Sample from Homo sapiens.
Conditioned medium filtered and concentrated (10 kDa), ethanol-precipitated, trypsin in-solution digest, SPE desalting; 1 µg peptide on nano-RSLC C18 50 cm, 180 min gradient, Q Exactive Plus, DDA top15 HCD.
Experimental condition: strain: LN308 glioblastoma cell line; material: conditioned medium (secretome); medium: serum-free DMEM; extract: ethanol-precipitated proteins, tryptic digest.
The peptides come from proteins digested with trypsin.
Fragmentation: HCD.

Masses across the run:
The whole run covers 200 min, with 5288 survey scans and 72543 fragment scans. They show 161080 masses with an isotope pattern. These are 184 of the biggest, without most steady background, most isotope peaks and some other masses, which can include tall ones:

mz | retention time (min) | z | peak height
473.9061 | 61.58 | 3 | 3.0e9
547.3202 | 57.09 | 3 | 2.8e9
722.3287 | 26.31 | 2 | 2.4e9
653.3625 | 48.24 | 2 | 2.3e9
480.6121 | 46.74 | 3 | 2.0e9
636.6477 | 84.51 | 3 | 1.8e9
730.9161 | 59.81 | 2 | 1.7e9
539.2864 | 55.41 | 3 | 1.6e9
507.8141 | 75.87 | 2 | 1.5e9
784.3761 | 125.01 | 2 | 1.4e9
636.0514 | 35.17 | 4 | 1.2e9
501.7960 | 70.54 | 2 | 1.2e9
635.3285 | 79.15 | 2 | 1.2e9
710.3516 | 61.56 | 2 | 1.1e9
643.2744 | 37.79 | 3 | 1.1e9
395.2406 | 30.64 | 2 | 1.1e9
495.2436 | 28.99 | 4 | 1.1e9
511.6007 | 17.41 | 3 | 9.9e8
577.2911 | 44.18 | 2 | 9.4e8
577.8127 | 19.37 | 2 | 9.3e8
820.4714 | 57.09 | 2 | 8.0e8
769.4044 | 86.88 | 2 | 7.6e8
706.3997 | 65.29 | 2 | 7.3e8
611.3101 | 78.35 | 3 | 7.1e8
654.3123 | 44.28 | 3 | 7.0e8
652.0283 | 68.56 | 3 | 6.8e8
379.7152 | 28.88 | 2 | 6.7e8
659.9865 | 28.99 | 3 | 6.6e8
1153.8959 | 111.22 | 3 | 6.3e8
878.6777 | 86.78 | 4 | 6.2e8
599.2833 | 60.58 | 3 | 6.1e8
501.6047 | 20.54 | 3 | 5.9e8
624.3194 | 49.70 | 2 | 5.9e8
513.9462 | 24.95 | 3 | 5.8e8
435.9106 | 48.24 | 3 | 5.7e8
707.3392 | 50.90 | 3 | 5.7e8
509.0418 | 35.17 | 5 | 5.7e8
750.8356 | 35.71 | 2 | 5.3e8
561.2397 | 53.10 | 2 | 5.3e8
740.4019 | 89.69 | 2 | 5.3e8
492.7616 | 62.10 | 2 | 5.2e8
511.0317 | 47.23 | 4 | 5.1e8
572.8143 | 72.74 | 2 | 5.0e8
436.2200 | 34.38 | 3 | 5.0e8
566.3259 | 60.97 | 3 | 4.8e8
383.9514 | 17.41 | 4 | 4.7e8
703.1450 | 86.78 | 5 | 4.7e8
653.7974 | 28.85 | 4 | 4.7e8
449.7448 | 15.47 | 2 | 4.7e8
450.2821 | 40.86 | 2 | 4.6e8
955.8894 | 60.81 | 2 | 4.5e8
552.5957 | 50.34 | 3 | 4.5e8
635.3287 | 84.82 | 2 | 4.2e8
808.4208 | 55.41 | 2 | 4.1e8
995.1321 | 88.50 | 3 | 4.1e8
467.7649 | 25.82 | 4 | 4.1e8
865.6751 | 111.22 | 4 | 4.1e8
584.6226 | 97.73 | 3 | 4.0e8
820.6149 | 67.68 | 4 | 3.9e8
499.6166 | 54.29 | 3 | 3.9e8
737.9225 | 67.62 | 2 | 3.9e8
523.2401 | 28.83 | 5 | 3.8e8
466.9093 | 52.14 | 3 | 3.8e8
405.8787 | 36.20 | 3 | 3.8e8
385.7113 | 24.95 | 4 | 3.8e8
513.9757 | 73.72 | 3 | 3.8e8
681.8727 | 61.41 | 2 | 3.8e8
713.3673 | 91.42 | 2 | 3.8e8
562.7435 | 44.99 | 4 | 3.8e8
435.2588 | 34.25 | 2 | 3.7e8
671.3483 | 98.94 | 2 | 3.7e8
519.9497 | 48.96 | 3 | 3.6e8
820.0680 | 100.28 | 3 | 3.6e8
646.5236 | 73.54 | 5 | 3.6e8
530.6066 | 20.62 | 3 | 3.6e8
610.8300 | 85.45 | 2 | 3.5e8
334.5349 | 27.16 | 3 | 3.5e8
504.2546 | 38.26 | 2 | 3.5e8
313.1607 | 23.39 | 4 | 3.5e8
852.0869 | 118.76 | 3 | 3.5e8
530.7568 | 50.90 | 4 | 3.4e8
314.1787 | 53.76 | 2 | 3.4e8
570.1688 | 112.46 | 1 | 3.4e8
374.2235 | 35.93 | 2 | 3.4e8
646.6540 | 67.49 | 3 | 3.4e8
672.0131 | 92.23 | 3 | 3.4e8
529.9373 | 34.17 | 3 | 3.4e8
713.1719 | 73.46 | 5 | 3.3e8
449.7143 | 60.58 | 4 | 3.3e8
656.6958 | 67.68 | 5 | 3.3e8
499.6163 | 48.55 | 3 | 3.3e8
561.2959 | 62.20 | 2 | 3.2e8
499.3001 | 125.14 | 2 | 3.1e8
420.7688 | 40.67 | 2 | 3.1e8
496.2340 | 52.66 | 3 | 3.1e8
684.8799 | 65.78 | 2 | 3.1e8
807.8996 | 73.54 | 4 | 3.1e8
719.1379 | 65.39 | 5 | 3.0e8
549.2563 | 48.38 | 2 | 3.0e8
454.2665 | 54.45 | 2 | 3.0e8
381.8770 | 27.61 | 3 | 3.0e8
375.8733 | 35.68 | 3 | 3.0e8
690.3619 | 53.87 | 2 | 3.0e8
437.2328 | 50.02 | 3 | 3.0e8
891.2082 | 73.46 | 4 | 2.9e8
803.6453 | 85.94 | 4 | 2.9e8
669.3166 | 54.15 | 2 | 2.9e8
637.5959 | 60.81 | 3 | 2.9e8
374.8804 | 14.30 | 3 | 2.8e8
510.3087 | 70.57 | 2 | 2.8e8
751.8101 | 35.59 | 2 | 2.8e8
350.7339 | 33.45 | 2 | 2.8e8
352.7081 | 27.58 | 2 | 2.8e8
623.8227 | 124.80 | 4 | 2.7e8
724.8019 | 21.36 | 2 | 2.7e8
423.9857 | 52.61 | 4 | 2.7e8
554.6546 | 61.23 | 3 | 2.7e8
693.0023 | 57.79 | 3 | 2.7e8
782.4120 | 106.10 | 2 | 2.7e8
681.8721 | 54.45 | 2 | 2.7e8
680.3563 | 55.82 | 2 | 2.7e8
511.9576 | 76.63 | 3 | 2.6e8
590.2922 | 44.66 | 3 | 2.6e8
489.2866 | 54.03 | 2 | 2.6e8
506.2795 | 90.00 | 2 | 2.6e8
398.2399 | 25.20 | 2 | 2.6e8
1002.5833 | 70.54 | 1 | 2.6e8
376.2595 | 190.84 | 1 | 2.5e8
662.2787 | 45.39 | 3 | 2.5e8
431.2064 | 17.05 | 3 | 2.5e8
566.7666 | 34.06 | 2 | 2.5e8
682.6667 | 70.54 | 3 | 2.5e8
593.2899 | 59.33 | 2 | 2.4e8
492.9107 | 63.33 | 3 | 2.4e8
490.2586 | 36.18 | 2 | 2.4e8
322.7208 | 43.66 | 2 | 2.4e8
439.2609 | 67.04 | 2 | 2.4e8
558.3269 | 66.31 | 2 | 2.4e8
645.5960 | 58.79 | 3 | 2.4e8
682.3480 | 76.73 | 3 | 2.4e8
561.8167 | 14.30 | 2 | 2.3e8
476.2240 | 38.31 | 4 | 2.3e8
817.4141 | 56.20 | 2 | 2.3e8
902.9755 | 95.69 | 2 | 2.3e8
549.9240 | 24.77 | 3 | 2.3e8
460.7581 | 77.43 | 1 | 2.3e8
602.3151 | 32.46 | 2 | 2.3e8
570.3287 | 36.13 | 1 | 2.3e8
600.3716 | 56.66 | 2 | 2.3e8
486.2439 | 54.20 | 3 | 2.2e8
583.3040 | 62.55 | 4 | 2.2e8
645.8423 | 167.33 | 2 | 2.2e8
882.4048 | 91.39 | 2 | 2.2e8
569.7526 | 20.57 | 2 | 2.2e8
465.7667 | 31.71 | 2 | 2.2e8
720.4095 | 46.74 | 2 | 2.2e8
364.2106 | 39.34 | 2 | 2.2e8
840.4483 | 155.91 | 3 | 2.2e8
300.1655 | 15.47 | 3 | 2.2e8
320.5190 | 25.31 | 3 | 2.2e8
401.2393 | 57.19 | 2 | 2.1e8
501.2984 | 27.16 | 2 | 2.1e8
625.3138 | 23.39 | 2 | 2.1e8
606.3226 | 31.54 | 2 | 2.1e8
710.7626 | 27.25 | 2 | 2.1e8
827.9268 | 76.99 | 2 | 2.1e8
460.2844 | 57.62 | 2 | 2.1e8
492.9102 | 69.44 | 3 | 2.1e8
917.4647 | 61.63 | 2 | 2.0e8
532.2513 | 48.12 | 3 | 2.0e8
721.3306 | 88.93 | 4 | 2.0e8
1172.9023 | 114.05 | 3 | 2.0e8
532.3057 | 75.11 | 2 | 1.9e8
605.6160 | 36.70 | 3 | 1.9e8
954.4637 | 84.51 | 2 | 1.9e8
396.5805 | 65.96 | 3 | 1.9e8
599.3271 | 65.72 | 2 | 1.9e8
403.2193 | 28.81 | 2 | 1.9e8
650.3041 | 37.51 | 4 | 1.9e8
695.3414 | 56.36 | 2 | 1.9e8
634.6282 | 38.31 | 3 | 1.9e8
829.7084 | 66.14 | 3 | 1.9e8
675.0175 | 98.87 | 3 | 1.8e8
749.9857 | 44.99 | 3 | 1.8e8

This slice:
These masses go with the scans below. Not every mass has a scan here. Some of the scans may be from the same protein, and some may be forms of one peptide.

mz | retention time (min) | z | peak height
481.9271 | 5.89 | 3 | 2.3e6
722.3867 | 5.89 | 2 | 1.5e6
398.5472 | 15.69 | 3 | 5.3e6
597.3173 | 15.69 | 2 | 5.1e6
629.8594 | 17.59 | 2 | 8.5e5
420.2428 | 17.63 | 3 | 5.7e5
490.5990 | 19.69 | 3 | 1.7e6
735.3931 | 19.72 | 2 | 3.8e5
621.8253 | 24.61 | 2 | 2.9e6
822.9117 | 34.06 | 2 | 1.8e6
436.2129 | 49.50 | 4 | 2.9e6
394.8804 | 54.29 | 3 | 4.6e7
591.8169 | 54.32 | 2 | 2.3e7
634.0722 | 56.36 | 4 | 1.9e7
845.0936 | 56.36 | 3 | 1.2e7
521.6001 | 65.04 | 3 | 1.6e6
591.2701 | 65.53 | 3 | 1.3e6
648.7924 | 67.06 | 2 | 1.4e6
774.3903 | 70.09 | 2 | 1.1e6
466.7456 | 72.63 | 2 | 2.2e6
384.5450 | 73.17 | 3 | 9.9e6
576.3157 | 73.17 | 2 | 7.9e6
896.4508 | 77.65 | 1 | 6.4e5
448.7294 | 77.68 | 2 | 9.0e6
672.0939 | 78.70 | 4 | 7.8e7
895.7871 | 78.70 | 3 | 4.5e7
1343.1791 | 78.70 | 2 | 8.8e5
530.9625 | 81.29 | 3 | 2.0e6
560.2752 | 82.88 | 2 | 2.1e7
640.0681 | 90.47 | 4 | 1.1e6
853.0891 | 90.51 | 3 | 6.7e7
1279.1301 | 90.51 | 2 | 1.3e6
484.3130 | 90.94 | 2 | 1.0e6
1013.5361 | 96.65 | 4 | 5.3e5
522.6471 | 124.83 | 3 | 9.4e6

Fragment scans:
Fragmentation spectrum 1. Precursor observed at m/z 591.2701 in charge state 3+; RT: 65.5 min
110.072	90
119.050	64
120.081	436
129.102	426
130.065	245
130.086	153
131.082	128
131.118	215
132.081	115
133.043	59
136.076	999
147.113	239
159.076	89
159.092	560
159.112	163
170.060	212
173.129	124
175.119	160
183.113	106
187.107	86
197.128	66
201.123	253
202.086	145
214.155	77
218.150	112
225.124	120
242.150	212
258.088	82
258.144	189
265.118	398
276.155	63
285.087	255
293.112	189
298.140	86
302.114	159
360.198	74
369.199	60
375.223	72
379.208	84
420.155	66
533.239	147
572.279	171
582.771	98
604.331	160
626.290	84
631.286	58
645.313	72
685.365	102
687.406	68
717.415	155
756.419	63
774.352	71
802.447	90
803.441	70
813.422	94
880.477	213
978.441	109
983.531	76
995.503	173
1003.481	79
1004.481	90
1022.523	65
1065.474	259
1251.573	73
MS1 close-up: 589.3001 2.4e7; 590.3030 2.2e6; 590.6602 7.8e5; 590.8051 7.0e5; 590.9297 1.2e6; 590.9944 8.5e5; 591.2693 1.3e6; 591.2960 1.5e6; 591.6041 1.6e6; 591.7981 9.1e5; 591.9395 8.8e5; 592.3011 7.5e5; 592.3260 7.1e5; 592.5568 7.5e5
Ions assigned: imm. H (110.072), imm. F (120.081), imm. Y (136.076), y1 (175.119), a2 (265.118), b2 (293.112), y2 (369.199), y8++ (533.239), y9++ (582.771), y10++ (626.290), y4 (645.313), y5 (774.352), y7 (978.441), y8 (1065.474), y10 (1251.573)
Call: YEEVSVSGFEEFH[+57.0215]R, 0.90

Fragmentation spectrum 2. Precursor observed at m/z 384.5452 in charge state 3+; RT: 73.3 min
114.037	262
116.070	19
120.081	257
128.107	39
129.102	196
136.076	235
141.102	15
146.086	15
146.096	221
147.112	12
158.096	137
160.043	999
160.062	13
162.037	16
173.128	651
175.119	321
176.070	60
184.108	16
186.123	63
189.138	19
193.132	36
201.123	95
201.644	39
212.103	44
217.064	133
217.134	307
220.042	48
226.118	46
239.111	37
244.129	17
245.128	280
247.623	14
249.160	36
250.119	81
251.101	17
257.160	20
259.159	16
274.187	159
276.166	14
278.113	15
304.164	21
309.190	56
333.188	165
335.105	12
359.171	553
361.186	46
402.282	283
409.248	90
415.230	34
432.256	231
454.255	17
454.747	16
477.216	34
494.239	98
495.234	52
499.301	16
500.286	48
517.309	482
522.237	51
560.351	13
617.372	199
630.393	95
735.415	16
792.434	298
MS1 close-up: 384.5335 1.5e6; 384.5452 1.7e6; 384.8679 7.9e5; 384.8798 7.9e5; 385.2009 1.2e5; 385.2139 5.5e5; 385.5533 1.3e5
Ions assigned: imm. F (120.081), imm. Y (136.076), a1 (146.096), y1 (175.119), y3-NH3++ (193.132), y3++ (201.644), a2 (217.134), internal DK (244.129), b2 (245.128), internal NY-CO (250.119), y2-NH3 (257.160), y4++ (259.159), y2 (274.187), internal NY (278.113), b3 (359.171), y3 (402.282), y7++ (454.255), a4 (494.239), y4-H2O (499.301), y4-NH3 (500.286), y4 (517.309), b4 (522.237), y5 (630.393)
Call: [+26.0157]-FANYIDKVR, 0.90

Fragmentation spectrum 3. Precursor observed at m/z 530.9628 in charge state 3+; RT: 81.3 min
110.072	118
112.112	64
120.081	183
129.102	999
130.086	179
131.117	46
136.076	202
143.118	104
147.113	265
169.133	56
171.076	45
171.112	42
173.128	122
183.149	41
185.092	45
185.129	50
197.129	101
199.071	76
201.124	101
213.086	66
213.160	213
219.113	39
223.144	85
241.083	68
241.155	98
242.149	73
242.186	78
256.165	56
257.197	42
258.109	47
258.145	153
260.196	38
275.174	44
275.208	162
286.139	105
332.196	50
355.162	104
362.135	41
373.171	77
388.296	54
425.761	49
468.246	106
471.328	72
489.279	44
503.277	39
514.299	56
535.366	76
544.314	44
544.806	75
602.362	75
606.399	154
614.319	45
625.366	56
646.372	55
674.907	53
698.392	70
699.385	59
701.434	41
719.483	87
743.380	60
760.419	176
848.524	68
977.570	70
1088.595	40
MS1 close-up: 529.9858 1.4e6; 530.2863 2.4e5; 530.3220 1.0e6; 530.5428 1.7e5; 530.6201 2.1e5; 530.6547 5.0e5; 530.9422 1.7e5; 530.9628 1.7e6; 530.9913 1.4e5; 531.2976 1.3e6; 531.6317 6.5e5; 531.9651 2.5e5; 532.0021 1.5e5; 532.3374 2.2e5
Ions assigned: imm. F (120.081), a1 (129.102), y1-NH3 (130.086), y1 (147.113), internal SL-CO (173.128), internal IA (185.129), internal SL (201.124), internal AF (219.113), internal LQ (242.149), internal LK (242.186), y2-H2O (257.197), internal QE (258.109), a2 (258.145), y2 (275.208), b2 (286.139), internal IAF (332.196), b3-H2O (355.162), b3 (373.171), y3 (388.296), b4-H2O (468.246), y4 (535.366), y9-H2O++ (544.314), y9-NH3++ (544.806), y5 (606.399), b5 (614.319), y6 (719.483), y7 (848.524), y8 (977.570), y9-NH3 (1088.595)
Call: [+57.0215]-VESLQEEIAFLKK, 0.70; else other, 0.30

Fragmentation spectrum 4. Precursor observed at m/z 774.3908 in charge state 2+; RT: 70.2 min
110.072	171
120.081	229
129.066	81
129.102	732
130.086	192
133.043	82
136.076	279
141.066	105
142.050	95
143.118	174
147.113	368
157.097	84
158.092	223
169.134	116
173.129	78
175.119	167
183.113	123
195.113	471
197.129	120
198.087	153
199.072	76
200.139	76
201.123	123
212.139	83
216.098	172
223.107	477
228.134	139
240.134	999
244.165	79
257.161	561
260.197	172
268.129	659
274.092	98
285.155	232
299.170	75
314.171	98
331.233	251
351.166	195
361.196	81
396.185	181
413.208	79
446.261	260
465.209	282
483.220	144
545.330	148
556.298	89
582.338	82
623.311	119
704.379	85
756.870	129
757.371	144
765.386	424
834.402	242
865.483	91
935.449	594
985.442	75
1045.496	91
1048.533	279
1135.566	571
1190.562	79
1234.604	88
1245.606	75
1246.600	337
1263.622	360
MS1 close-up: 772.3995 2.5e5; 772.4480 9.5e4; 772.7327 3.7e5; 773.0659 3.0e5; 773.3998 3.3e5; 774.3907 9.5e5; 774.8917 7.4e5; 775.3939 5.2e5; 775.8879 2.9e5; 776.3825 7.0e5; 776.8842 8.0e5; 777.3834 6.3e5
Ions assigned: nothing assigned
Call: none found

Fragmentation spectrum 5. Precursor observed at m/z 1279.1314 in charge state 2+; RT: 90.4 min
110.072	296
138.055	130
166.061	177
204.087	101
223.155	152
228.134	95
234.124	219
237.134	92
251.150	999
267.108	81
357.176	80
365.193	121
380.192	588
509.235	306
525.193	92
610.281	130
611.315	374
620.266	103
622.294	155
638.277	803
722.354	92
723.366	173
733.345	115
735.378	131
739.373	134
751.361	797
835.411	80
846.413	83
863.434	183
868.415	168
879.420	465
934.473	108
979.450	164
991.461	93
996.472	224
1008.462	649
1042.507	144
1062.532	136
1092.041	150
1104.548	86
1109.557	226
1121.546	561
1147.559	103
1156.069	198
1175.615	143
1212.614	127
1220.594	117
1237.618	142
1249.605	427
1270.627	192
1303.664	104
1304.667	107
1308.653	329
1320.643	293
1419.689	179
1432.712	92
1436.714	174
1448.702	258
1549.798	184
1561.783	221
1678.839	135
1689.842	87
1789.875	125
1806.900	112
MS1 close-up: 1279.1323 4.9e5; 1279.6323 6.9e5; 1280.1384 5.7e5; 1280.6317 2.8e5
Ions assigned: imm. H (110.072), a2 (223.155), internal VQ (228.134), internal HV (237.134), b2 (251.150), internal HE (267.108), y3-H2O (357.176), internal QHV (365.193), b3 (380.192), b4 (509.235), internal HEEE (525.193), a5 (610.281), y5 (611.315), b5-H2O (620.266), b5 (638.277), a6 (723.366), b6-H2O (733.345), y6 (739.373), b6 (751.361), y7 (868.415), b7 (879.420), y8-NH3 (979.450), y8 (996.472), b8 (1008.462), b17++ (1042.507), b18++ (1092.041), y9 (1109.557), b9 (1121.546), b19-NH3++ (1147.559), b19++ (1156.069), b20++ (1212.614), y10-NH3 (1220.594), y10 (1237.618), b10 (1249.605), precursor-NH3++ (1270.627), y11 (1308.653), b11 (1320.643), y12-NH3 (1419.689), y12 (1436.714), b12 (1448.702), y13 (1549.798), b13 (1561.783), y14 (1678.839), b14 (1689.842), y15-NH3 (1789.875), y15 (1806.900)
Call: LHEEEIQELQAQIQEQHVQID, 0.99

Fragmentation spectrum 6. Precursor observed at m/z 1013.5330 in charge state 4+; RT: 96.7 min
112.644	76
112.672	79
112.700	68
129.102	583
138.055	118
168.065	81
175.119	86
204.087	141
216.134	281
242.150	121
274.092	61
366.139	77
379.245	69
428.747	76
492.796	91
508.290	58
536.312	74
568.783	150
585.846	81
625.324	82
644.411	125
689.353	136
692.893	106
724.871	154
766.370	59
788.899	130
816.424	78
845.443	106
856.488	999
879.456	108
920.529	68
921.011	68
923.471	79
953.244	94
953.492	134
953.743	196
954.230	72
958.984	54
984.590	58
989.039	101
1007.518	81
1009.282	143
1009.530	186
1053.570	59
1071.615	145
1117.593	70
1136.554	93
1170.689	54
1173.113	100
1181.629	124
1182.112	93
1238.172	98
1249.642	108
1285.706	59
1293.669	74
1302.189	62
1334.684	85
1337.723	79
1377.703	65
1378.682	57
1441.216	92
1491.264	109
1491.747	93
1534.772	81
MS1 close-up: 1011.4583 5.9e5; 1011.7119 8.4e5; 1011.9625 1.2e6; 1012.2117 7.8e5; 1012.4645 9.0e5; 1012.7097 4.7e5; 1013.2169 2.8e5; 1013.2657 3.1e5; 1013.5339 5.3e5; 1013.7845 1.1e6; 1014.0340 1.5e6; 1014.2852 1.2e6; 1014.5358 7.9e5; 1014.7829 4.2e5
Ions assigned: y1 (175.119), internal SK (216.134), internal IQ (242.150), b3 (379.245), y8++ (428.747), y9++ (492.796), b4 (508.290), y10++ (536.312), b9++ (568.783), y11++ (585.846), b10++ (625.324), y6 (644.411), b11++ (689.353), y13++ (692.893), b12++ (724.871), b6 (766.370), b13++ (788.899), b14++ (845.443), y8 (856.488), b7 (879.456), y33++++ (953.244), y33++++ isotope (953.492), y33++++ 2nd isotope (953.743), y9 (984.590), y18++ (989.039), b8 (1007.518), precursor-NH3++++ (1009.282), precursor-NH3++++ isotope (1009.530), y10 (1071.615), y20++ (1117.593), b9 (1136.554), y11 (1170.689), y21-NH3++ (1173.113), y21++ (1181.629), y22++ (1238.172), b10 (1249.642), y12 (1285.706), y23-NH3++ (1293.669), y23++ (1302.189), y24++ (1337.723), b11 (1377.703), b24++ (1441.216)
Call: KLHEEEIQELQAQIQEQHVQIDVDVSKPDLTAALR, 0.99

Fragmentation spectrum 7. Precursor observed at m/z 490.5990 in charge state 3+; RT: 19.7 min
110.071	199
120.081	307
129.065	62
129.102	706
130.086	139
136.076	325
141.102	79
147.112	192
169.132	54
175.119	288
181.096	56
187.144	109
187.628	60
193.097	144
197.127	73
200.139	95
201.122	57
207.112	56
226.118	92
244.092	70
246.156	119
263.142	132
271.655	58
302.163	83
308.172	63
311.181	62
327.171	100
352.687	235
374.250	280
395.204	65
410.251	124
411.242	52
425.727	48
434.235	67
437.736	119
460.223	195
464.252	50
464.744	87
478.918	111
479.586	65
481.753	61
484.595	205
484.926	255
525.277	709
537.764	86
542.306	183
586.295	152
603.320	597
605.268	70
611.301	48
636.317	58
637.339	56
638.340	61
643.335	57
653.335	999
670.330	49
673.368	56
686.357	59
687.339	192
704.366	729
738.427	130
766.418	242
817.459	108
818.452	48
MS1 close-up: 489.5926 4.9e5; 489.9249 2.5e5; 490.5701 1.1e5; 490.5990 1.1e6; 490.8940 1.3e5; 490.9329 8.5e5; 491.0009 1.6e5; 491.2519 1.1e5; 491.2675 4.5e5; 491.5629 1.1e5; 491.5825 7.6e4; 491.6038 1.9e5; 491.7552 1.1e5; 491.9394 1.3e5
Ions assigned: y1 (175.119), y3++ (187.628), internal KA (200.139), internal DQ (244.092), y2 (246.156), b4++ (263.142), y5++ (302.163), b2 (311.181), b5++ (327.171), y6++ (352.687), y3 (374.250), b3 (410.251), b7-NH3++ (425.727), b7++ (434.235), y8-H2O++ (464.252), y8-NH3++ (464.744), precursor-H2O+++ (484.595), precursor-NH3+++ (484.926), b4 (525.277), y5-NH3 (586.295), y5 (603.320), b5 (653.335), y6-H2O (686.357), y6-NH3 (687.339), y6 (704.366), a6 (738.427), b6 (766.418), y7 (817.459)
Call: [+26.0157]-RQVDQLTNDKAR, 0.85; else other, 0.15

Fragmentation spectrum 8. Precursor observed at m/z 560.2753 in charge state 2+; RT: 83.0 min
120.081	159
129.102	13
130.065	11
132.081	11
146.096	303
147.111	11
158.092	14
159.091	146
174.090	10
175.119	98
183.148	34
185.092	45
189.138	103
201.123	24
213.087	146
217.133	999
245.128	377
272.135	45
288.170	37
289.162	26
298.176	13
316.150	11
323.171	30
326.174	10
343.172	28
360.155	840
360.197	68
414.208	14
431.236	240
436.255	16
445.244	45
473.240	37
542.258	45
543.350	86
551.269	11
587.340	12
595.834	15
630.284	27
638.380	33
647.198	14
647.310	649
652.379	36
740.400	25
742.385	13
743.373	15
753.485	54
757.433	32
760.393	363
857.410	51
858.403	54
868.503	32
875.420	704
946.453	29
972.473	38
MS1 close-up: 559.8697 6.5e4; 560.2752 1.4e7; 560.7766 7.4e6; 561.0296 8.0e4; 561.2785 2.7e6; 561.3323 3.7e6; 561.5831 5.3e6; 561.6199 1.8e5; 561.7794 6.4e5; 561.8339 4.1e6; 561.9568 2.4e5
Ions assigned: imm. F (120.081), a1 (146.096), y1-NH3 (158.092), b1 (174.090), y1 (175.119), internal LS (201.123), a2 (217.133), b2 (245.128), y2-NH3 (272.135), y2 (289.162), internal DLS (316.150), y3-NH3 (343.172), b3 (360.155), y3 (360.197), y4-NH3 (414.208), y4 (431.236), a4 (445.244), b4 (473.240), b5-H2O (542.258), precursor-H2O++ (551.269), y6-NH3 (630.284), y6 (647.310), y7-H2O (742.385), y7-NH3 (743.373), y7 (760.393), y8-H2O (857.410), y8 (875.420), y9 (946.453)
Call: [+26.0157]-FADLSEAANR, 0.85; else other, 0.15

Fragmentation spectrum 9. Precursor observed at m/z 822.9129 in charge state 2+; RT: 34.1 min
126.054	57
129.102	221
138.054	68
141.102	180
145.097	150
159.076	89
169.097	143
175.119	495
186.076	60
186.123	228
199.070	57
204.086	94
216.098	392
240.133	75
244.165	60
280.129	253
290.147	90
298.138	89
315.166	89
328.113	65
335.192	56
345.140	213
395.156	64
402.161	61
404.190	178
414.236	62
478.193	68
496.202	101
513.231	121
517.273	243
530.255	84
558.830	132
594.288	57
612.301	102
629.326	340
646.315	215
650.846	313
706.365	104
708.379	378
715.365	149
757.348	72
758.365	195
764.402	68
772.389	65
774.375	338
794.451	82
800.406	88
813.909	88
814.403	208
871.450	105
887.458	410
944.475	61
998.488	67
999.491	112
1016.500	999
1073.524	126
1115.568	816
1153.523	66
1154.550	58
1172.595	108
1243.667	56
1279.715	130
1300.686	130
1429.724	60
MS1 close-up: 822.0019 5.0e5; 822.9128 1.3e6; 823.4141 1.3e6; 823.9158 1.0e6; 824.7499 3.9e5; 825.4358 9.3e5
Ions assigned: y1 (175.119), b2-NH3 (199.070), b2 (216.098), y2 (290.147), internal EK[+57.0215] (315.166), b3-NH3 (328.113), b3 (345.140), y3 (404.190), internal EK[+57.0215]V (414.236), b4-NH3 (513.231), y4 (517.273), b4 (530.255), b5-NH3 (612.301), b5 (629.326), y5 (646.315), y10++ (650.846), y11-H2O++ (706.365), y11++ (715.365), y6-NH3 (757.348), b6 (758.365), y12++ (772.389), y6 (774.375), precursor-H2O++ (813.909), precursor-NH3++ (814.403), b7 (871.450), y7 (887.458), y8-H2O (998.488), y8 (1016.500), y9 (1115.568), y10 (1300.686), y11 (1429.724)
Call: TNEK[+57.0215]VELQELNDR, 0.75; else other, 0.25

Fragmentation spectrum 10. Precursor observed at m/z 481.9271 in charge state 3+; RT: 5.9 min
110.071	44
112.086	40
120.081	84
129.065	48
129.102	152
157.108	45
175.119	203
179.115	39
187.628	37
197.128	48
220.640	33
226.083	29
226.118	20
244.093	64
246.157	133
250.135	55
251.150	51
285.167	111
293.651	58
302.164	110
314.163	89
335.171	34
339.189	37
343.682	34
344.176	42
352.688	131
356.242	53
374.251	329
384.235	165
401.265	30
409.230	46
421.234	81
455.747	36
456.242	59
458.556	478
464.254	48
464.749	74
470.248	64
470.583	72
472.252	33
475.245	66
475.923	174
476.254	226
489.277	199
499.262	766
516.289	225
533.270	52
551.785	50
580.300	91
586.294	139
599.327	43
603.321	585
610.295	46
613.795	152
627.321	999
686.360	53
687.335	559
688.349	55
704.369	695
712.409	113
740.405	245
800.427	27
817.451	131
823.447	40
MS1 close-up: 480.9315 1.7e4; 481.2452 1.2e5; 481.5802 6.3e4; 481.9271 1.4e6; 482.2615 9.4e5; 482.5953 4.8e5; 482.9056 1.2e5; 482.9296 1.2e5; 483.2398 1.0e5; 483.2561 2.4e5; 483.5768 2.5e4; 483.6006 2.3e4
Against scan 7, the neutral mass is about 26.02 Da lighter. Shared peaks include that scan's y2, y3, y3++, y5, y5++, y6, y6++ and y7. Moved by the same mass, divided by the ion's charge: scan 7's b2 to 285.167, b3 to 384.235, b4 to 499.262, b4++ to 250.135, b5 to 627.321.
Ions assigned: imm. R-NH3 (112.086), y1-H2O (157.108), y1 (175.119), y3-NH3++ (179.115), y3++ (187.628), internal DQ (244.093), y2 (246.157), b4++ (250.135), b2 (285.167), y5-NH3++ (293.651), y5++ (302.164), b5++ (314.163), y6-H2O++ (343.682), y6-NH3++ (344.176), y6++ (352.688), a3 (356.242), y3 (374.251), b3 (384.235), y7++ (409.230), b7++ (421.234), internal VDQL (456.242), y8-H2O++ (464.254), y8-NH3++ (464.749), y4-NH3 (472.252), precursor-H2O+++ (475.923), precursor-NH3+++ (476.254), y4 (489.277), b4 (499.262), y5-NH3 (586.294), a5 (599.327), y5 (603.321), b5-NH3 (610.295), b5 (627.321), y6-H2O (686.360), y6 (704.369), a6 (712.409), b6 (740.405), y7-NH3 (800.427), y7 (817.451), b7-H2O (823.447)
Call: RQVDQLTNDKAR, 0.99

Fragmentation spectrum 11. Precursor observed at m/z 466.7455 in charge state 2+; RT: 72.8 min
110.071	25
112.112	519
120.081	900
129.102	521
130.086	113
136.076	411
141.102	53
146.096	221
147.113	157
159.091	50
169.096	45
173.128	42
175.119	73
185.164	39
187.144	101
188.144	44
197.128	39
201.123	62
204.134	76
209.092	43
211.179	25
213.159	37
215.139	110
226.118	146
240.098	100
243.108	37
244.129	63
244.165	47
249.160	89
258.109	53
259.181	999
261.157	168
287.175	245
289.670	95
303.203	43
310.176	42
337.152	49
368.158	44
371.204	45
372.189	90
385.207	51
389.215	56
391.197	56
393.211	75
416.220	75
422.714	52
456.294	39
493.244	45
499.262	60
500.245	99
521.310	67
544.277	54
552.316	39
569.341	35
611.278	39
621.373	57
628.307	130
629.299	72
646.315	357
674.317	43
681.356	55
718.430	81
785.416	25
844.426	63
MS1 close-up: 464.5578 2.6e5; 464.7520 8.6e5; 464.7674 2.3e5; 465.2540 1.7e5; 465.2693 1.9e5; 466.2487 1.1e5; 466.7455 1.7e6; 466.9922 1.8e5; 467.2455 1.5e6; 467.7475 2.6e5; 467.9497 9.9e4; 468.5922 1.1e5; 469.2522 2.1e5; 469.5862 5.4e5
Ions assigned: nothing assigned
Call: unknown

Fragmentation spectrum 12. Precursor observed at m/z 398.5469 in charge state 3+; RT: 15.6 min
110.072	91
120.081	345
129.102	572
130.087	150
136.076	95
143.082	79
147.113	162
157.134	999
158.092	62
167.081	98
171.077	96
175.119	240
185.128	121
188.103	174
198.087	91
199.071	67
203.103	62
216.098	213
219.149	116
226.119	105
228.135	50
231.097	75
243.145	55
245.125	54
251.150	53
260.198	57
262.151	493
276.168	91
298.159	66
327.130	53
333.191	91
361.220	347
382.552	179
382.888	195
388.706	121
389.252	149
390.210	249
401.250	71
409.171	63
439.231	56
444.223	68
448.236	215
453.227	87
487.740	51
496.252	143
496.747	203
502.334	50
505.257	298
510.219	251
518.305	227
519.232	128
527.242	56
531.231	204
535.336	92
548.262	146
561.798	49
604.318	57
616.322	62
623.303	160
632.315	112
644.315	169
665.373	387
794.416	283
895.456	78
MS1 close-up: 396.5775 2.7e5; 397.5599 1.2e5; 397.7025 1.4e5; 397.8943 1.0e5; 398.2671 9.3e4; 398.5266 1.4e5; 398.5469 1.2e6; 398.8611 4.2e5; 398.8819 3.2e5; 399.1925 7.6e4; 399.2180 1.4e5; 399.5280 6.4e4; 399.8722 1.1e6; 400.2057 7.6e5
Ions assigned: imm. F (120.081), a2 (157.134), y1-NH3 (158.092), y1 (175.119), b2 (185.128), internal NT-CO (188.103), internal NT-H2O (198.087), internal TE-CO (203.103), internal NT (216.098), internal IN (228.135), internal TE (231.097), internal KN (243.145), y2 (276.168), y5++ (333.191), y6-H2O++ (388.706), y3 (390.210), y7-H2O++ (439.231), y7++ (448.236), y8-H2O++ (496.252), y8-NH3++ (496.747), y8++ (505.257), y4 (518.305), y9++ (561.798), y5 (665.373), y6 (794.416), y7 (895.456)
Call: AINTEFKNTR, 0.99

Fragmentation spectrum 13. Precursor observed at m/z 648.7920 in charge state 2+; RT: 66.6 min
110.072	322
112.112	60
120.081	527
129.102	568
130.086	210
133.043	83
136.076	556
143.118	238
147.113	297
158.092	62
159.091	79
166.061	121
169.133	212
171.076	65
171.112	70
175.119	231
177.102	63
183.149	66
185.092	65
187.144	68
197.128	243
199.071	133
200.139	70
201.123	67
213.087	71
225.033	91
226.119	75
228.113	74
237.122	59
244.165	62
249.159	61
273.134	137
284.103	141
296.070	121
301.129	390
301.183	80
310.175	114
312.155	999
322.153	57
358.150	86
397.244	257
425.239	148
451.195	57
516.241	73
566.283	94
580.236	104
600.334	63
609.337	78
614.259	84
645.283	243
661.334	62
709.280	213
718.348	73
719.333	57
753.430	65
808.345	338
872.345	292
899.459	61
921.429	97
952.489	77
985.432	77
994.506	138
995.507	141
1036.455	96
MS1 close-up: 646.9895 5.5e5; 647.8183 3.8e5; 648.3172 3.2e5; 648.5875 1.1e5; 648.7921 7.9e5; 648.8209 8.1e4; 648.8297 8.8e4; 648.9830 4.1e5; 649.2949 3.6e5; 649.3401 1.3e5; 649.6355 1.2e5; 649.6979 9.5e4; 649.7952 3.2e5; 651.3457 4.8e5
Ions assigned: a1 (112.112), imm. Y (136.076), y1-NH3 (158.092), a2 (169.133), y1 (175.119), b2 (197.128), b3 (312.155), y2 (322.153), a4 (397.244), b4 (425.239), y3 (451.195), y4-CH4SO (516.241), y4 (580.236), y5-CH4SO (645.283), y5 (709.280), y6-CH4SO (808.345), y6 (872.345), y7-CH4SO (921.429), y7 (985.432), y8-CH4SO (1036.455)
Call: [+26.0157]-LGDLYEEEM[+15.9949]R, 0.85; else other, 0.15

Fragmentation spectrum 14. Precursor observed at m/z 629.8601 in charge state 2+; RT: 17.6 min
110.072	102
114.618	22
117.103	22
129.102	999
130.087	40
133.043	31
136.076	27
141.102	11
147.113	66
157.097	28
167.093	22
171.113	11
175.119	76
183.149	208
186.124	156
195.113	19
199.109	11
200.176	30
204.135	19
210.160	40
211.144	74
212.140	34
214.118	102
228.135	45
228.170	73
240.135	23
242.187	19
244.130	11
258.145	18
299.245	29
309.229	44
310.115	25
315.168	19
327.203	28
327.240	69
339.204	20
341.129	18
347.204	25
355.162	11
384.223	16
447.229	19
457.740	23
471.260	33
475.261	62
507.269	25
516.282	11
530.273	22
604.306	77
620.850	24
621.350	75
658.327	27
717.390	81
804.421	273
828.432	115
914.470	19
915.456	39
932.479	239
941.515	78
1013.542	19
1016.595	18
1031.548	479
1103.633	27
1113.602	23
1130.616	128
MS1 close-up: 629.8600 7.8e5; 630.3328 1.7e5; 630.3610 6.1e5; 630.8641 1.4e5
Ions assigned: y1 (175.119), a2 (200.176), b2-H2O (210.160), b2-NH3 (211.144), internal VQ (228.135), b2 (228.170), a3 (299.245), b3-H2O (309.229), internal VQS (315.168), internal VVQ (327.203), b3 (327.240), y3 (347.204), y8-H2O++ (457.740), y4 (475.261), y9-H2O++ (507.269), y9++ (516.282), y5 (604.306), precursor-H2O++ (620.850), precursor-NH3++ (621.350), y6 (717.390), y7 (804.421), y8-H2O (914.470), y8-NH3 (915.456), y8 (932.479), y9-H2O (1013.542), y9 (1031.548), y10 (1130.616)
Call: KVVQSLEQTAR, 0.99

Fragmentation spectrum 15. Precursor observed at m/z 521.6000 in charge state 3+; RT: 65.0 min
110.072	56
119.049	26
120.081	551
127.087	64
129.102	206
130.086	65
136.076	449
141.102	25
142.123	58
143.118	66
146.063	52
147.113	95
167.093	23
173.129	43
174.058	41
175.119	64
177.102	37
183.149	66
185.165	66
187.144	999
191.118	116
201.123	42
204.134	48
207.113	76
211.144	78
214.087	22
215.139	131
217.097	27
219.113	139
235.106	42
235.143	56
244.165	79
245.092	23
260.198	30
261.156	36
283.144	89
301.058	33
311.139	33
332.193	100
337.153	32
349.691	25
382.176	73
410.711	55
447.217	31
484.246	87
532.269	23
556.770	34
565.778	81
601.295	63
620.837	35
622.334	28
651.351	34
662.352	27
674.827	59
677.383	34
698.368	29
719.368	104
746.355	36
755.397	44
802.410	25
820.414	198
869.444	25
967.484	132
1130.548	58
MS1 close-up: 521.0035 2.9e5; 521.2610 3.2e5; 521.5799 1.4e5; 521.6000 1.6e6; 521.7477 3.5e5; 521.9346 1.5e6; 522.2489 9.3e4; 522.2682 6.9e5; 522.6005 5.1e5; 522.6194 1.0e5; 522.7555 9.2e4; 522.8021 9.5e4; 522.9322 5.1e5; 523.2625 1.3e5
Ions assigned: imm. F (120.081), y1-H2O (129.102), y1-NH3 (130.086), imm. Y (136.076), y1 (147.113), a2 (187.144), internal FA-CO (191.118), y2 (204.134), internal AY-CO (207.113), b2 (215.139), internal FA (219.113), internal AY (235.106), y3 (261.156), internal YF-CO (283.144), internal YF (311.139), y4 (332.193), internal FAY (382.176), y9++ (410.711), y5 (447.217), y10++ (484.246), y11-H2O++ (556.770), y11++ (565.778), y12++ (601.295), y7 (662.352), y13++ (674.827), y8 (719.368), y9-H2O (802.410), y9 (820.414), y10 (967.484), y11 (1130.548)
Call: TIFAYFTGSKDAGGK, 0.99

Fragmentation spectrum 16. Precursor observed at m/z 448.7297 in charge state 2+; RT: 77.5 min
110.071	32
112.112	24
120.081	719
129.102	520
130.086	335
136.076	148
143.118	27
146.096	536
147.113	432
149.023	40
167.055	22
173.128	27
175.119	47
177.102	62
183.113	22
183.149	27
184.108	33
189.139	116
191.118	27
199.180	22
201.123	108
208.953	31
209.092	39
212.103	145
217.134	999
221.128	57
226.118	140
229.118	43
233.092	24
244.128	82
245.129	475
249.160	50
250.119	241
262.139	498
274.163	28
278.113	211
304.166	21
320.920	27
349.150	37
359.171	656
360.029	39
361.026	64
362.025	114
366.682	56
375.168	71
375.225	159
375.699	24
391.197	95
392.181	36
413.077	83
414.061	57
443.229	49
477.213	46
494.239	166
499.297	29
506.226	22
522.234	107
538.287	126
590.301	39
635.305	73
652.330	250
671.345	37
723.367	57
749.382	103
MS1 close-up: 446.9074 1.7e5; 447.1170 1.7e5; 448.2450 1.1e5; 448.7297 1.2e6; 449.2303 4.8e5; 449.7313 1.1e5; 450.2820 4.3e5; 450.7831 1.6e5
Compared with scan 2, the neutral mass is about 255.17 Da lighter. Shared peaks include that scan's b2, b3 and b4. Shifted by that mass: that scan's y3 to 147.113 (y1 here), y4 to 262.139 (y2 here), y5 to 375.225 (y3 here).
Ions assigned: imm. F (120.081), y1-H2O (129.102), y1-NH3 (130.086), imm. Y (136.076), a1 (146.096), y1 (147.113), internal ID-CO (201.123), a2 (217.134), internal ID (229.118), y2-H2O (244.128), b2 (245.129), internal NY-CO (250.119), y2 (262.139), internal NY (278.113), internal ANY (349.150), b3 (359.171), y3 (375.225), internal NYI (391.197), internal YID (392.181), a4 (494.239), internal NYID (506.226), b4 (522.234), y4 (538.287), y5-NH3 (635.305), y5 (652.330), y6 (723.367)
Call: [+26.0157]-FANYIDK, 0.90

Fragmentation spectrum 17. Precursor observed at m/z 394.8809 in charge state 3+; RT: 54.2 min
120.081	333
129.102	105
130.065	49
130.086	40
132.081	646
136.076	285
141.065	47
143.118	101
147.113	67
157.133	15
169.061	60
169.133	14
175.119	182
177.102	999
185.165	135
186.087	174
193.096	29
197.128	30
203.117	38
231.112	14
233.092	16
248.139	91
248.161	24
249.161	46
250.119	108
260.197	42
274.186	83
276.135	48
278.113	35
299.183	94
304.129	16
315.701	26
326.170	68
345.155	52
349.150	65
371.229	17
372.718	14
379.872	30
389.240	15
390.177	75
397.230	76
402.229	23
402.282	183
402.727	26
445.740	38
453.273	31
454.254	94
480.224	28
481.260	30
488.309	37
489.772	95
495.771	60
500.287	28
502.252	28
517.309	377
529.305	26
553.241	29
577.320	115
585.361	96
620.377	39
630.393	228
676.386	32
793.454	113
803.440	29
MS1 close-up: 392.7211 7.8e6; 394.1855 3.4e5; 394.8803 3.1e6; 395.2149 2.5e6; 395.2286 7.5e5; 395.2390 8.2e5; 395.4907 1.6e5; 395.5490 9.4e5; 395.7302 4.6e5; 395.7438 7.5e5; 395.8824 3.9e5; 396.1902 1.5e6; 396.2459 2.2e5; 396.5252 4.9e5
Against scan 2, this peptide measures about 31.01 Da heavier. The peaks in common include scan 2's y1, y2, y3, y4, y5 and y7++. Shifted by that mass: that scan's b2 to 276.135, b3 to 390.177, b4 to 553.241.
Ions assigned: imm. F (120.081), imm. Y (136.076), y1 (175.119), a1 (177.102), internal AN (186.087), a2 (248.139), internal NY-CO (250.119), y2 (274.186), b2 (276.135), internal NY (278.113), y5++ (315.701), internal ANY (349.150), b3 (390.177), y6++ (397.230), y3 (402.282), y7-NH3++ (445.740), y7++ (454.254), y8-NH3++ (481.260), y8++ (489.772), y4-NH3 (500.287), y4 (517.309), b4 (553.241), y5 (630.393), y6 (793.454)
Call: [+57.0215]-FANYIDKVR, 0.85; else other, 0.15

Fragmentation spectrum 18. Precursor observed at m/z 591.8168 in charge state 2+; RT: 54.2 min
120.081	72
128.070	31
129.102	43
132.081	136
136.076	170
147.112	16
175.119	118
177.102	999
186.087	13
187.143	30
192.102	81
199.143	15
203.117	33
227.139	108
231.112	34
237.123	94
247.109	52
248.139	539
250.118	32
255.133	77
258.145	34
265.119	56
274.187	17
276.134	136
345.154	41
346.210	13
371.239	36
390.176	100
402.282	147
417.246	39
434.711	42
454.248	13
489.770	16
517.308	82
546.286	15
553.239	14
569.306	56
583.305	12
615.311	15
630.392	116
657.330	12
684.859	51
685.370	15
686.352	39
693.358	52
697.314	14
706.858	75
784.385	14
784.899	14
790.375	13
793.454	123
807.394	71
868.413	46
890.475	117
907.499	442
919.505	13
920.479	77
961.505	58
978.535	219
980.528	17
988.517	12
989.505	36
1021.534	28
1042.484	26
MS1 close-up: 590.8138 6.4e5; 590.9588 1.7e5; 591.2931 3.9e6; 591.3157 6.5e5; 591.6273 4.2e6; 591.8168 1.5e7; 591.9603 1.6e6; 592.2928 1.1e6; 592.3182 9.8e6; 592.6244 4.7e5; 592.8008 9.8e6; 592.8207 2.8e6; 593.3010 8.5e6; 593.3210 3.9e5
Same neutral mass as scan 17, in a different charge state and at about the same time. Recurring here: scan 17's y1, y2, y3, y4, y5, y6, y7++ and y8++.
Ions assigned: imm. F (120.081), imm. Y (136.076), y1 (175.119), a1 (177.102), internal AN (186.087), a2 (248.139), y2 (274.187), b2 (276.134), b3 (390.176), y3 (402.282), y7++ (454.248), y8++ (489.770), y4 (517.308), b4 (553.239), precursor-NH3++ (583.305), y5 (630.392), y6 (793.454), y7-NH3 (890.475), y7 (907.499), y8-NH3 (961.505), y8 (978.535)
Call: [+57.0215]-FANYIDKVR, 0.80; else other, 0.20

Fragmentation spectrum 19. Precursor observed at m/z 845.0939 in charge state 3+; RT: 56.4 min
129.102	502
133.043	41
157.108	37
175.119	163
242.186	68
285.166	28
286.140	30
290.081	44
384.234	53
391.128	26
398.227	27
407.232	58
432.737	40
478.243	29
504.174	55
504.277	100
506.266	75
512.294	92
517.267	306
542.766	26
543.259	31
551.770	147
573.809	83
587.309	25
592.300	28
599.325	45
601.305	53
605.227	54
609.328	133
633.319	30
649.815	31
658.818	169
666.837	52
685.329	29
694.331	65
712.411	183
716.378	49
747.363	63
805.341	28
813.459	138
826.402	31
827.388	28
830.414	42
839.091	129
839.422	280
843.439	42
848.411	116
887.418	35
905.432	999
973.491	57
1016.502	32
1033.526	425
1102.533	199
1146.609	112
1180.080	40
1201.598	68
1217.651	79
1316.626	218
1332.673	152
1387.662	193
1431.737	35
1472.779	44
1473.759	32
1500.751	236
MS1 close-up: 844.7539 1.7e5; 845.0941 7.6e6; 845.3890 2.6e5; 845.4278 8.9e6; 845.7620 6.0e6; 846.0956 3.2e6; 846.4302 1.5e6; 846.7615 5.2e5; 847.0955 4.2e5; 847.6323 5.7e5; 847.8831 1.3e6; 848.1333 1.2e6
Ions assigned: imm. C(cam) (133.043), y1-H2O (157.108), y1 (175.119), internal LK (242.186), b2 (285.166), internal VDA (286.140), internal C[+57.0215]E (290.081), b3 (384.234), internal TC[+57.0215]E (391.128), b7-H2O++ (398.227), b7++ (407.232), b8-H2O++ (478.243), internal C[+57.0215]EVD (504.174), y4 (504.277), b4 (512.294), y9++ (517.267), b9-H2O++ (542.766), b9-NH3++ (543.259), b9++ (551.770), y10++ (573.809), b10-H2O++ (592.300), b5 (599.325), b10++ (601.305), y11++ (609.328), y5 (633.319), b11-H2O++ (649.815), b11++ (658.818), y12++ (666.837), b12-H2O++ (685.329), b12++ (694.331), b6 (712.411), y13++ (716.378), y6 (747.363), b7 (813.459), precursor-H2O+++ (839.091), precursor-NH3+++ (839.422), b15++ (843.439), y7 (848.411), y8-H2O (887.418), y8 (905.432), b8 (973.491), y9-NH3 (1016.502), y9 (1033.526), b9 (1102.533), y10 (1146.609), b21++ (1180.080), b10 (1201.598), y11 (1217.651), b11 (1316.626), y12 (1332.673), b12 (1387.662), y13 (1431.737), b13 (1500.751)
Call: RQVQSLTC[+57.0215]EVDALKGTNESLER, 0.99

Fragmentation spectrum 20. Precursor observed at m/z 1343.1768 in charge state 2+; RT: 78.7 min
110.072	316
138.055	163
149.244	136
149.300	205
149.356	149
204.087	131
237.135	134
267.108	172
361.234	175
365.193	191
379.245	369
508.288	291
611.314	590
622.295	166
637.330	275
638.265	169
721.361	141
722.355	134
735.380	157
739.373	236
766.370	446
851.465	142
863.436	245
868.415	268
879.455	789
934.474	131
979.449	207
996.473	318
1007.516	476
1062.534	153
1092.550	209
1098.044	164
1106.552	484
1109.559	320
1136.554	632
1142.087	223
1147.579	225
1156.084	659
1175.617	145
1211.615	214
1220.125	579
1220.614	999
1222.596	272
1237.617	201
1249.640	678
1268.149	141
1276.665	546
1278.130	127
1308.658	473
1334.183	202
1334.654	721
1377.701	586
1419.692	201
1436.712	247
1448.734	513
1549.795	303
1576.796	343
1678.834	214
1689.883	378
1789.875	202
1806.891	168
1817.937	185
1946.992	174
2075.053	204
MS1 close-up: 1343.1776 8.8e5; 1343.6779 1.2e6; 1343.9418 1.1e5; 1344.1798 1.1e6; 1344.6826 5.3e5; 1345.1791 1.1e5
Against scan 5, this peptide measures about 128.09 Da heavier. Shared peaks include scan 5's y8, y9, y10, y11, y12, y13, y14 and y15. Moved by the same mass: scan 5's b2 to 379.245 (b3 here), b3 to 508.288 (b4 here), b4 to 637.330 (b5 here), b5 to 766.370 (b6 here), b6 to 879.455 (b7 here).
Ions assigned: imm. H (110.072), internal HV (237.135), internal HE (267.108), b3-H2O (361.234), internal QHV (365.193), b3 (379.245), b4 (508.288), y5 (611.314), b5 (637.330), y6-H2O (721.361), y6 (739.373), b6 (766.370), a7 (851.465), y7 (868.415), b7 (879.455), y8-NH3 (979.449), y8 (996.473), b8 (1007.516), b18-NH3++ (1098.044), b18++ (1106.552), y9 (1109.559), b9 (1136.554), b19-NH3++ (1147.579), b19++ (1156.084), b20++ (1220.125), y20++ (1222.596), y10 (1237.617), b10 (1249.640), b21-NH3++ (1268.149), b21++ (1276.665), y11 (1308.658), precursor-H2O++ (1334.183), precursor-NH3++ (1334.654), b11 (1377.701), y12-NH3 (1419.692), y12 (1436.712), b12 (1448.734), y13 (1549.795), b13 (1576.796), y14 (1678.834), b14 (1689.883), y15-NH3 (1789.875), y15 (1806.891), b15 (1817.937), b16 (1946.992), b17 (2075.053)
Call: KLHEEEIQELQAQIQEQHVQID, 0.99

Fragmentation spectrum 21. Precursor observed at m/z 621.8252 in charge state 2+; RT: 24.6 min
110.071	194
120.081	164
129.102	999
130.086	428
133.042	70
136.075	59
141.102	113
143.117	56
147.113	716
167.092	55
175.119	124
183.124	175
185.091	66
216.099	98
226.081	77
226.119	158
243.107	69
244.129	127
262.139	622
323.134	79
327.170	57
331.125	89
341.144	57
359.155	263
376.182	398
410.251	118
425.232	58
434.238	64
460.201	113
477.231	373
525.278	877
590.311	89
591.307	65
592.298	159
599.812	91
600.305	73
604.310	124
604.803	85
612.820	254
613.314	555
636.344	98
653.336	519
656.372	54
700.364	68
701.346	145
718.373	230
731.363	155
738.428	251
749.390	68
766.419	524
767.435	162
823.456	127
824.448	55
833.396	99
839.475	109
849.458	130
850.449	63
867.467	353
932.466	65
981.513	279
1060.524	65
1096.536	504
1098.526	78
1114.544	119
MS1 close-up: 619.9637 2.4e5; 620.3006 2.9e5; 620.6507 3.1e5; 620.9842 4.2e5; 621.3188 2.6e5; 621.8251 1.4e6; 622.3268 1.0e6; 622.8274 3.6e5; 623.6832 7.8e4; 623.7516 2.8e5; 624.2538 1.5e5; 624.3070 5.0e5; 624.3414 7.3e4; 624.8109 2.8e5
Compared with scan 7, the neutral mass is about 227.14 Da lighter. Shared peaks include that scan's b3, b4, b5, b5++, b6 and b7++. Moved by the same mass: scan 7's y3 to 147.113 (y1 here), y5 to 376.182 (y3 here), y6 to 477.231 (y4 here), y7 to 590.311 (y5 here).
Ions assigned: y1-H2O (129.102), y1-NH3 (130.086), y1 (147.113), b1 (183.124), internal TN (216.099), y2-H2O (244.129), y2 (262.139), b5++ (327.170), internal TND (331.125), y3-NH3 (359.155), y3 (376.182), b3 (410.251), b7-H2O++ (425.232), b7++ (434.238), y4-NH3 (460.201), y4 (477.231), b4 (525.278), y5 (590.311), precursor-H2O++ (612.820), precursor-NH3++ (613.314), b5 (653.336), y6-H2O (700.364), y6-NH3 (701.346), y6 (718.373), a6 (738.428), b6-NH3 (749.390), b6 (766.419), y7 (833.396), a7 (839.475), b7-H2O (849.458), b7-NH3 (850.449), b7 (867.467), y8 (932.466), b8 (981.513), y9 (1060.524), b9 (1096.536)
Call: [+26.0157]-RQVDQLTNDK, 0.90

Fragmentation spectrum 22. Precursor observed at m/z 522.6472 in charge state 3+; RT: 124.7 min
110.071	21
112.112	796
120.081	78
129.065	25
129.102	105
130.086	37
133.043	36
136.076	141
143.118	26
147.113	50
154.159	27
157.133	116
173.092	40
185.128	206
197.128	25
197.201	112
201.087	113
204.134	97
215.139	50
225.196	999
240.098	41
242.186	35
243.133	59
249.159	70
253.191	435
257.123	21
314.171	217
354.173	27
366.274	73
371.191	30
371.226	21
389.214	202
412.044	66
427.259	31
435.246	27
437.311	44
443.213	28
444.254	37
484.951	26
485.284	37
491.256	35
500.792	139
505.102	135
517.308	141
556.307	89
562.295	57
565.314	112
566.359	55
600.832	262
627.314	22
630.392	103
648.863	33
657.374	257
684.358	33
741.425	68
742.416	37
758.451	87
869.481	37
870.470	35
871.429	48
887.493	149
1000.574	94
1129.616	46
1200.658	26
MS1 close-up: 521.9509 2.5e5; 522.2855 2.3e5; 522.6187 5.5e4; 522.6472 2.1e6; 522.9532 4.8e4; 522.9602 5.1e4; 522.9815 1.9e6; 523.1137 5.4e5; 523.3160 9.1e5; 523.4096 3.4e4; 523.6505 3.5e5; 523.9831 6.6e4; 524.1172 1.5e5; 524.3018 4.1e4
Ions assigned: a1 (112.112), y1-H2O (129.102), y1-NH3 (130.086), y1 (147.113), internal LA-CO (157.133), internal AE-CO (173.092), internal LA (185.128), internal AE (201.087), y2 (204.134), internal EL-CO (215.139), a2 (225.196), internal LK (242.186), internal EL (243.133), b2 (253.191), internal LAE (314.171), b3 (366.274), internal LEQ (371.191), y4 (389.214), y8-H2O++ (435.246), b4 (437.311), internal AELE (443.213), y8++ (444.254), y9++ (500.792), y5 (517.308), y10-H2O++ (556.307), y10++ (565.314), b5 (566.359), y11++ (600.832), y6 (630.392), y12-NH3++ (648.863), y12++ (657.374), y7-NH3 (741.425), y7 (758.451), y8-H2O (869.481), y8-NH3 (870.470), y8 (887.493), y9 (1000.574), y10 (1129.616), y11 (1200.658)
Call: [+26.0157]-ILLAELEQLKGQGK, 0.80; else other, 0.20

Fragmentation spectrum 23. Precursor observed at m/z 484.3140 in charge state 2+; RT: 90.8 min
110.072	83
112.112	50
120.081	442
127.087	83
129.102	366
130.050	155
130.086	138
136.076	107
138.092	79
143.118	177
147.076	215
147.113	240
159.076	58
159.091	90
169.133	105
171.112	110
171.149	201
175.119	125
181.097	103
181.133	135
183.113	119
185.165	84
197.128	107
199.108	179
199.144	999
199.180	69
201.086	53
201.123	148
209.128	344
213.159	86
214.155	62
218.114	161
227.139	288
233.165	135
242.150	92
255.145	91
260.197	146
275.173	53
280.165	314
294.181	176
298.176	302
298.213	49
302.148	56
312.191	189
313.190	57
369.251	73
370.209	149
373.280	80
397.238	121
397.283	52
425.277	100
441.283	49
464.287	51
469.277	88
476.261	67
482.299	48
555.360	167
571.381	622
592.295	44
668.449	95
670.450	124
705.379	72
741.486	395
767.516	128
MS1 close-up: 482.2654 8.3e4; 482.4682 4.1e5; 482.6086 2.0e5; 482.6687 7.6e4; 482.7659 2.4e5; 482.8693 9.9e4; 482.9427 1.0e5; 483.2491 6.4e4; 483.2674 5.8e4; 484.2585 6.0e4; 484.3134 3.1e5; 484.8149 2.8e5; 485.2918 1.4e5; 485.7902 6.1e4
Ions assigned: y1-H2O (129.102), y1-NH3 (130.086), internal AV-CO (143.118), y1 (147.113), internal VP-CO (169.133), internal AV (171.112), internal PT-H2O (181.097), internal VP (197.128), internal PT (199.108), a2 (199.144), b2-H2O (209.128), b2 (227.139), y2 (260.197), b3-H2O (280.165), internal PTL-H2O (294.181), b3 (298.176), internal PTL (312.191), y3 (373.280), internal PTLL (425.277), y5 (571.381), y6 (670.450), y7 (741.486)
Call: [+26.0157]-VTAVPTLLK, 0.80; else other, 0.20

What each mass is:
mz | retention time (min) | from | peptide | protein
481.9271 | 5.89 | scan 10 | RQVDQLTNDKAR | VIM
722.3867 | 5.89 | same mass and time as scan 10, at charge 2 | RQVDQLTNDKAR | VIM
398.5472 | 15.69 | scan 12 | AINTEFKNTR | VIM
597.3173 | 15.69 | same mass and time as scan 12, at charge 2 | AINTEFKNTR | VIM
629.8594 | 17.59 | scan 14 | KVVQSLEQTAR | TSN
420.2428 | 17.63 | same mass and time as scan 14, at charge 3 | KVVQSLEQTAR | TSN
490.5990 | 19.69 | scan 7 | [+26.0157]-RQVDQLTNDKAR | VIM
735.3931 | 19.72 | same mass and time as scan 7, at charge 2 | [+26.0157]-RQVDQLTNDKAR | VIM
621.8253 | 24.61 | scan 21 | [+26.0157]-RQVDQLTNDK | VIM
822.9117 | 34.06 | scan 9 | TNEK[+57.0215]VELQELNDR (uncertain) | VIM (or a close relative), if the peptide is right
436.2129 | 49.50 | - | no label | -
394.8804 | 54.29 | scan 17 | [+57.0215]-FANYIDKVR | VIM
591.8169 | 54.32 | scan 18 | [+57.0215]-FANYIDKVR (uncertain) | VIM, if the peptide is right
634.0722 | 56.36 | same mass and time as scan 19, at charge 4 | RQVQSLTC[+57.0215]EVDALKGTNESLER | VIM
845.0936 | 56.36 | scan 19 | RQVQSLTC[+57.0215]EVDALKGTNESLER | VIM
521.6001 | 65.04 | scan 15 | TIFAYFTGSKDAGGK | TXNDC17
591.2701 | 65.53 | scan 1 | YEEVSVSGFEEFH[+57.0215]R | TXNDC17
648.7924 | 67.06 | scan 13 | [+26.0157]-LGDLYEEEM[+15.9949]R | VIM
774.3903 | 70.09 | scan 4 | no label | -
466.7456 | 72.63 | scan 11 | no label | -
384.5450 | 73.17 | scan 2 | [+26.0157]-FANYIDKVR | VIM
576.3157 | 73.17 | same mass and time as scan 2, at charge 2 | [+26.0157]-FANYIDKVR | VIM
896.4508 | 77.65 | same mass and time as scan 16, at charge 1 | [+26.0157]-FANYIDK | VIM
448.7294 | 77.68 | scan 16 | [+26.0157]-FANYIDK | VIM
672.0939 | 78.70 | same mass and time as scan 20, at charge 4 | KLHEEEIQELQAQIQEQHVQID | VIM
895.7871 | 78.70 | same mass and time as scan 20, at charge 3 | KLHEEEIQELQAQIQEQHVQID | VIM
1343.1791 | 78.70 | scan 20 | KLHEEEIQELQAQIQEQHVQID | VIM
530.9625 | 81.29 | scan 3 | [+57.0215]-VESLQEEIAFLKK (uncertain) | VIM, if the peptide is right
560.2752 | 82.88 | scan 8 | [+26.0157]-FADLSEAANR | VIM
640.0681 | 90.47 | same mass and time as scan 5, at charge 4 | LHEEEIQELQAQIQEQHVQID | VIM
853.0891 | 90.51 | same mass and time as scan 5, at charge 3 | LHEEEIQELQAQIQEQHVQID | VIM
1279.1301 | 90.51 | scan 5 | LHEEEIQELQAQIQEQHVQID | VIM
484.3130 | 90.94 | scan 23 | [+26.0157]-VTAVPTLLK (uncertain) | TXNDC17, if the peptide is right
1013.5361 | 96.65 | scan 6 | KLHEEEIQELQAQIQEQHVQIDVDVSKPDLTAALR | VIM
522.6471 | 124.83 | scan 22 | [+26.0157]-ILLAELEQLKGQGK (uncertain) | VIM, if the peptide is right

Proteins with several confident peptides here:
- Scans 1 and 15: 2 peptides of Thioredoxin domain-containing protein 17 (TXNDC17, Q9BRA2). These scans cover residues 4-17 and 26-40 of its 123 residues. Scan 23 may belong here too.
- Scans 2, 5, 6, 7, 8, 10, 12, 13, 16, 17, 19, 20 and 21: 11 peptides of Vimentin (VIM, P08670). These scans cover residues 91-100, 114-122, 146-155, 159-170, 236-270, 295-304 and 321-342 of its 466 residues. Scans 3, 9, 18 and 22 may belong here too.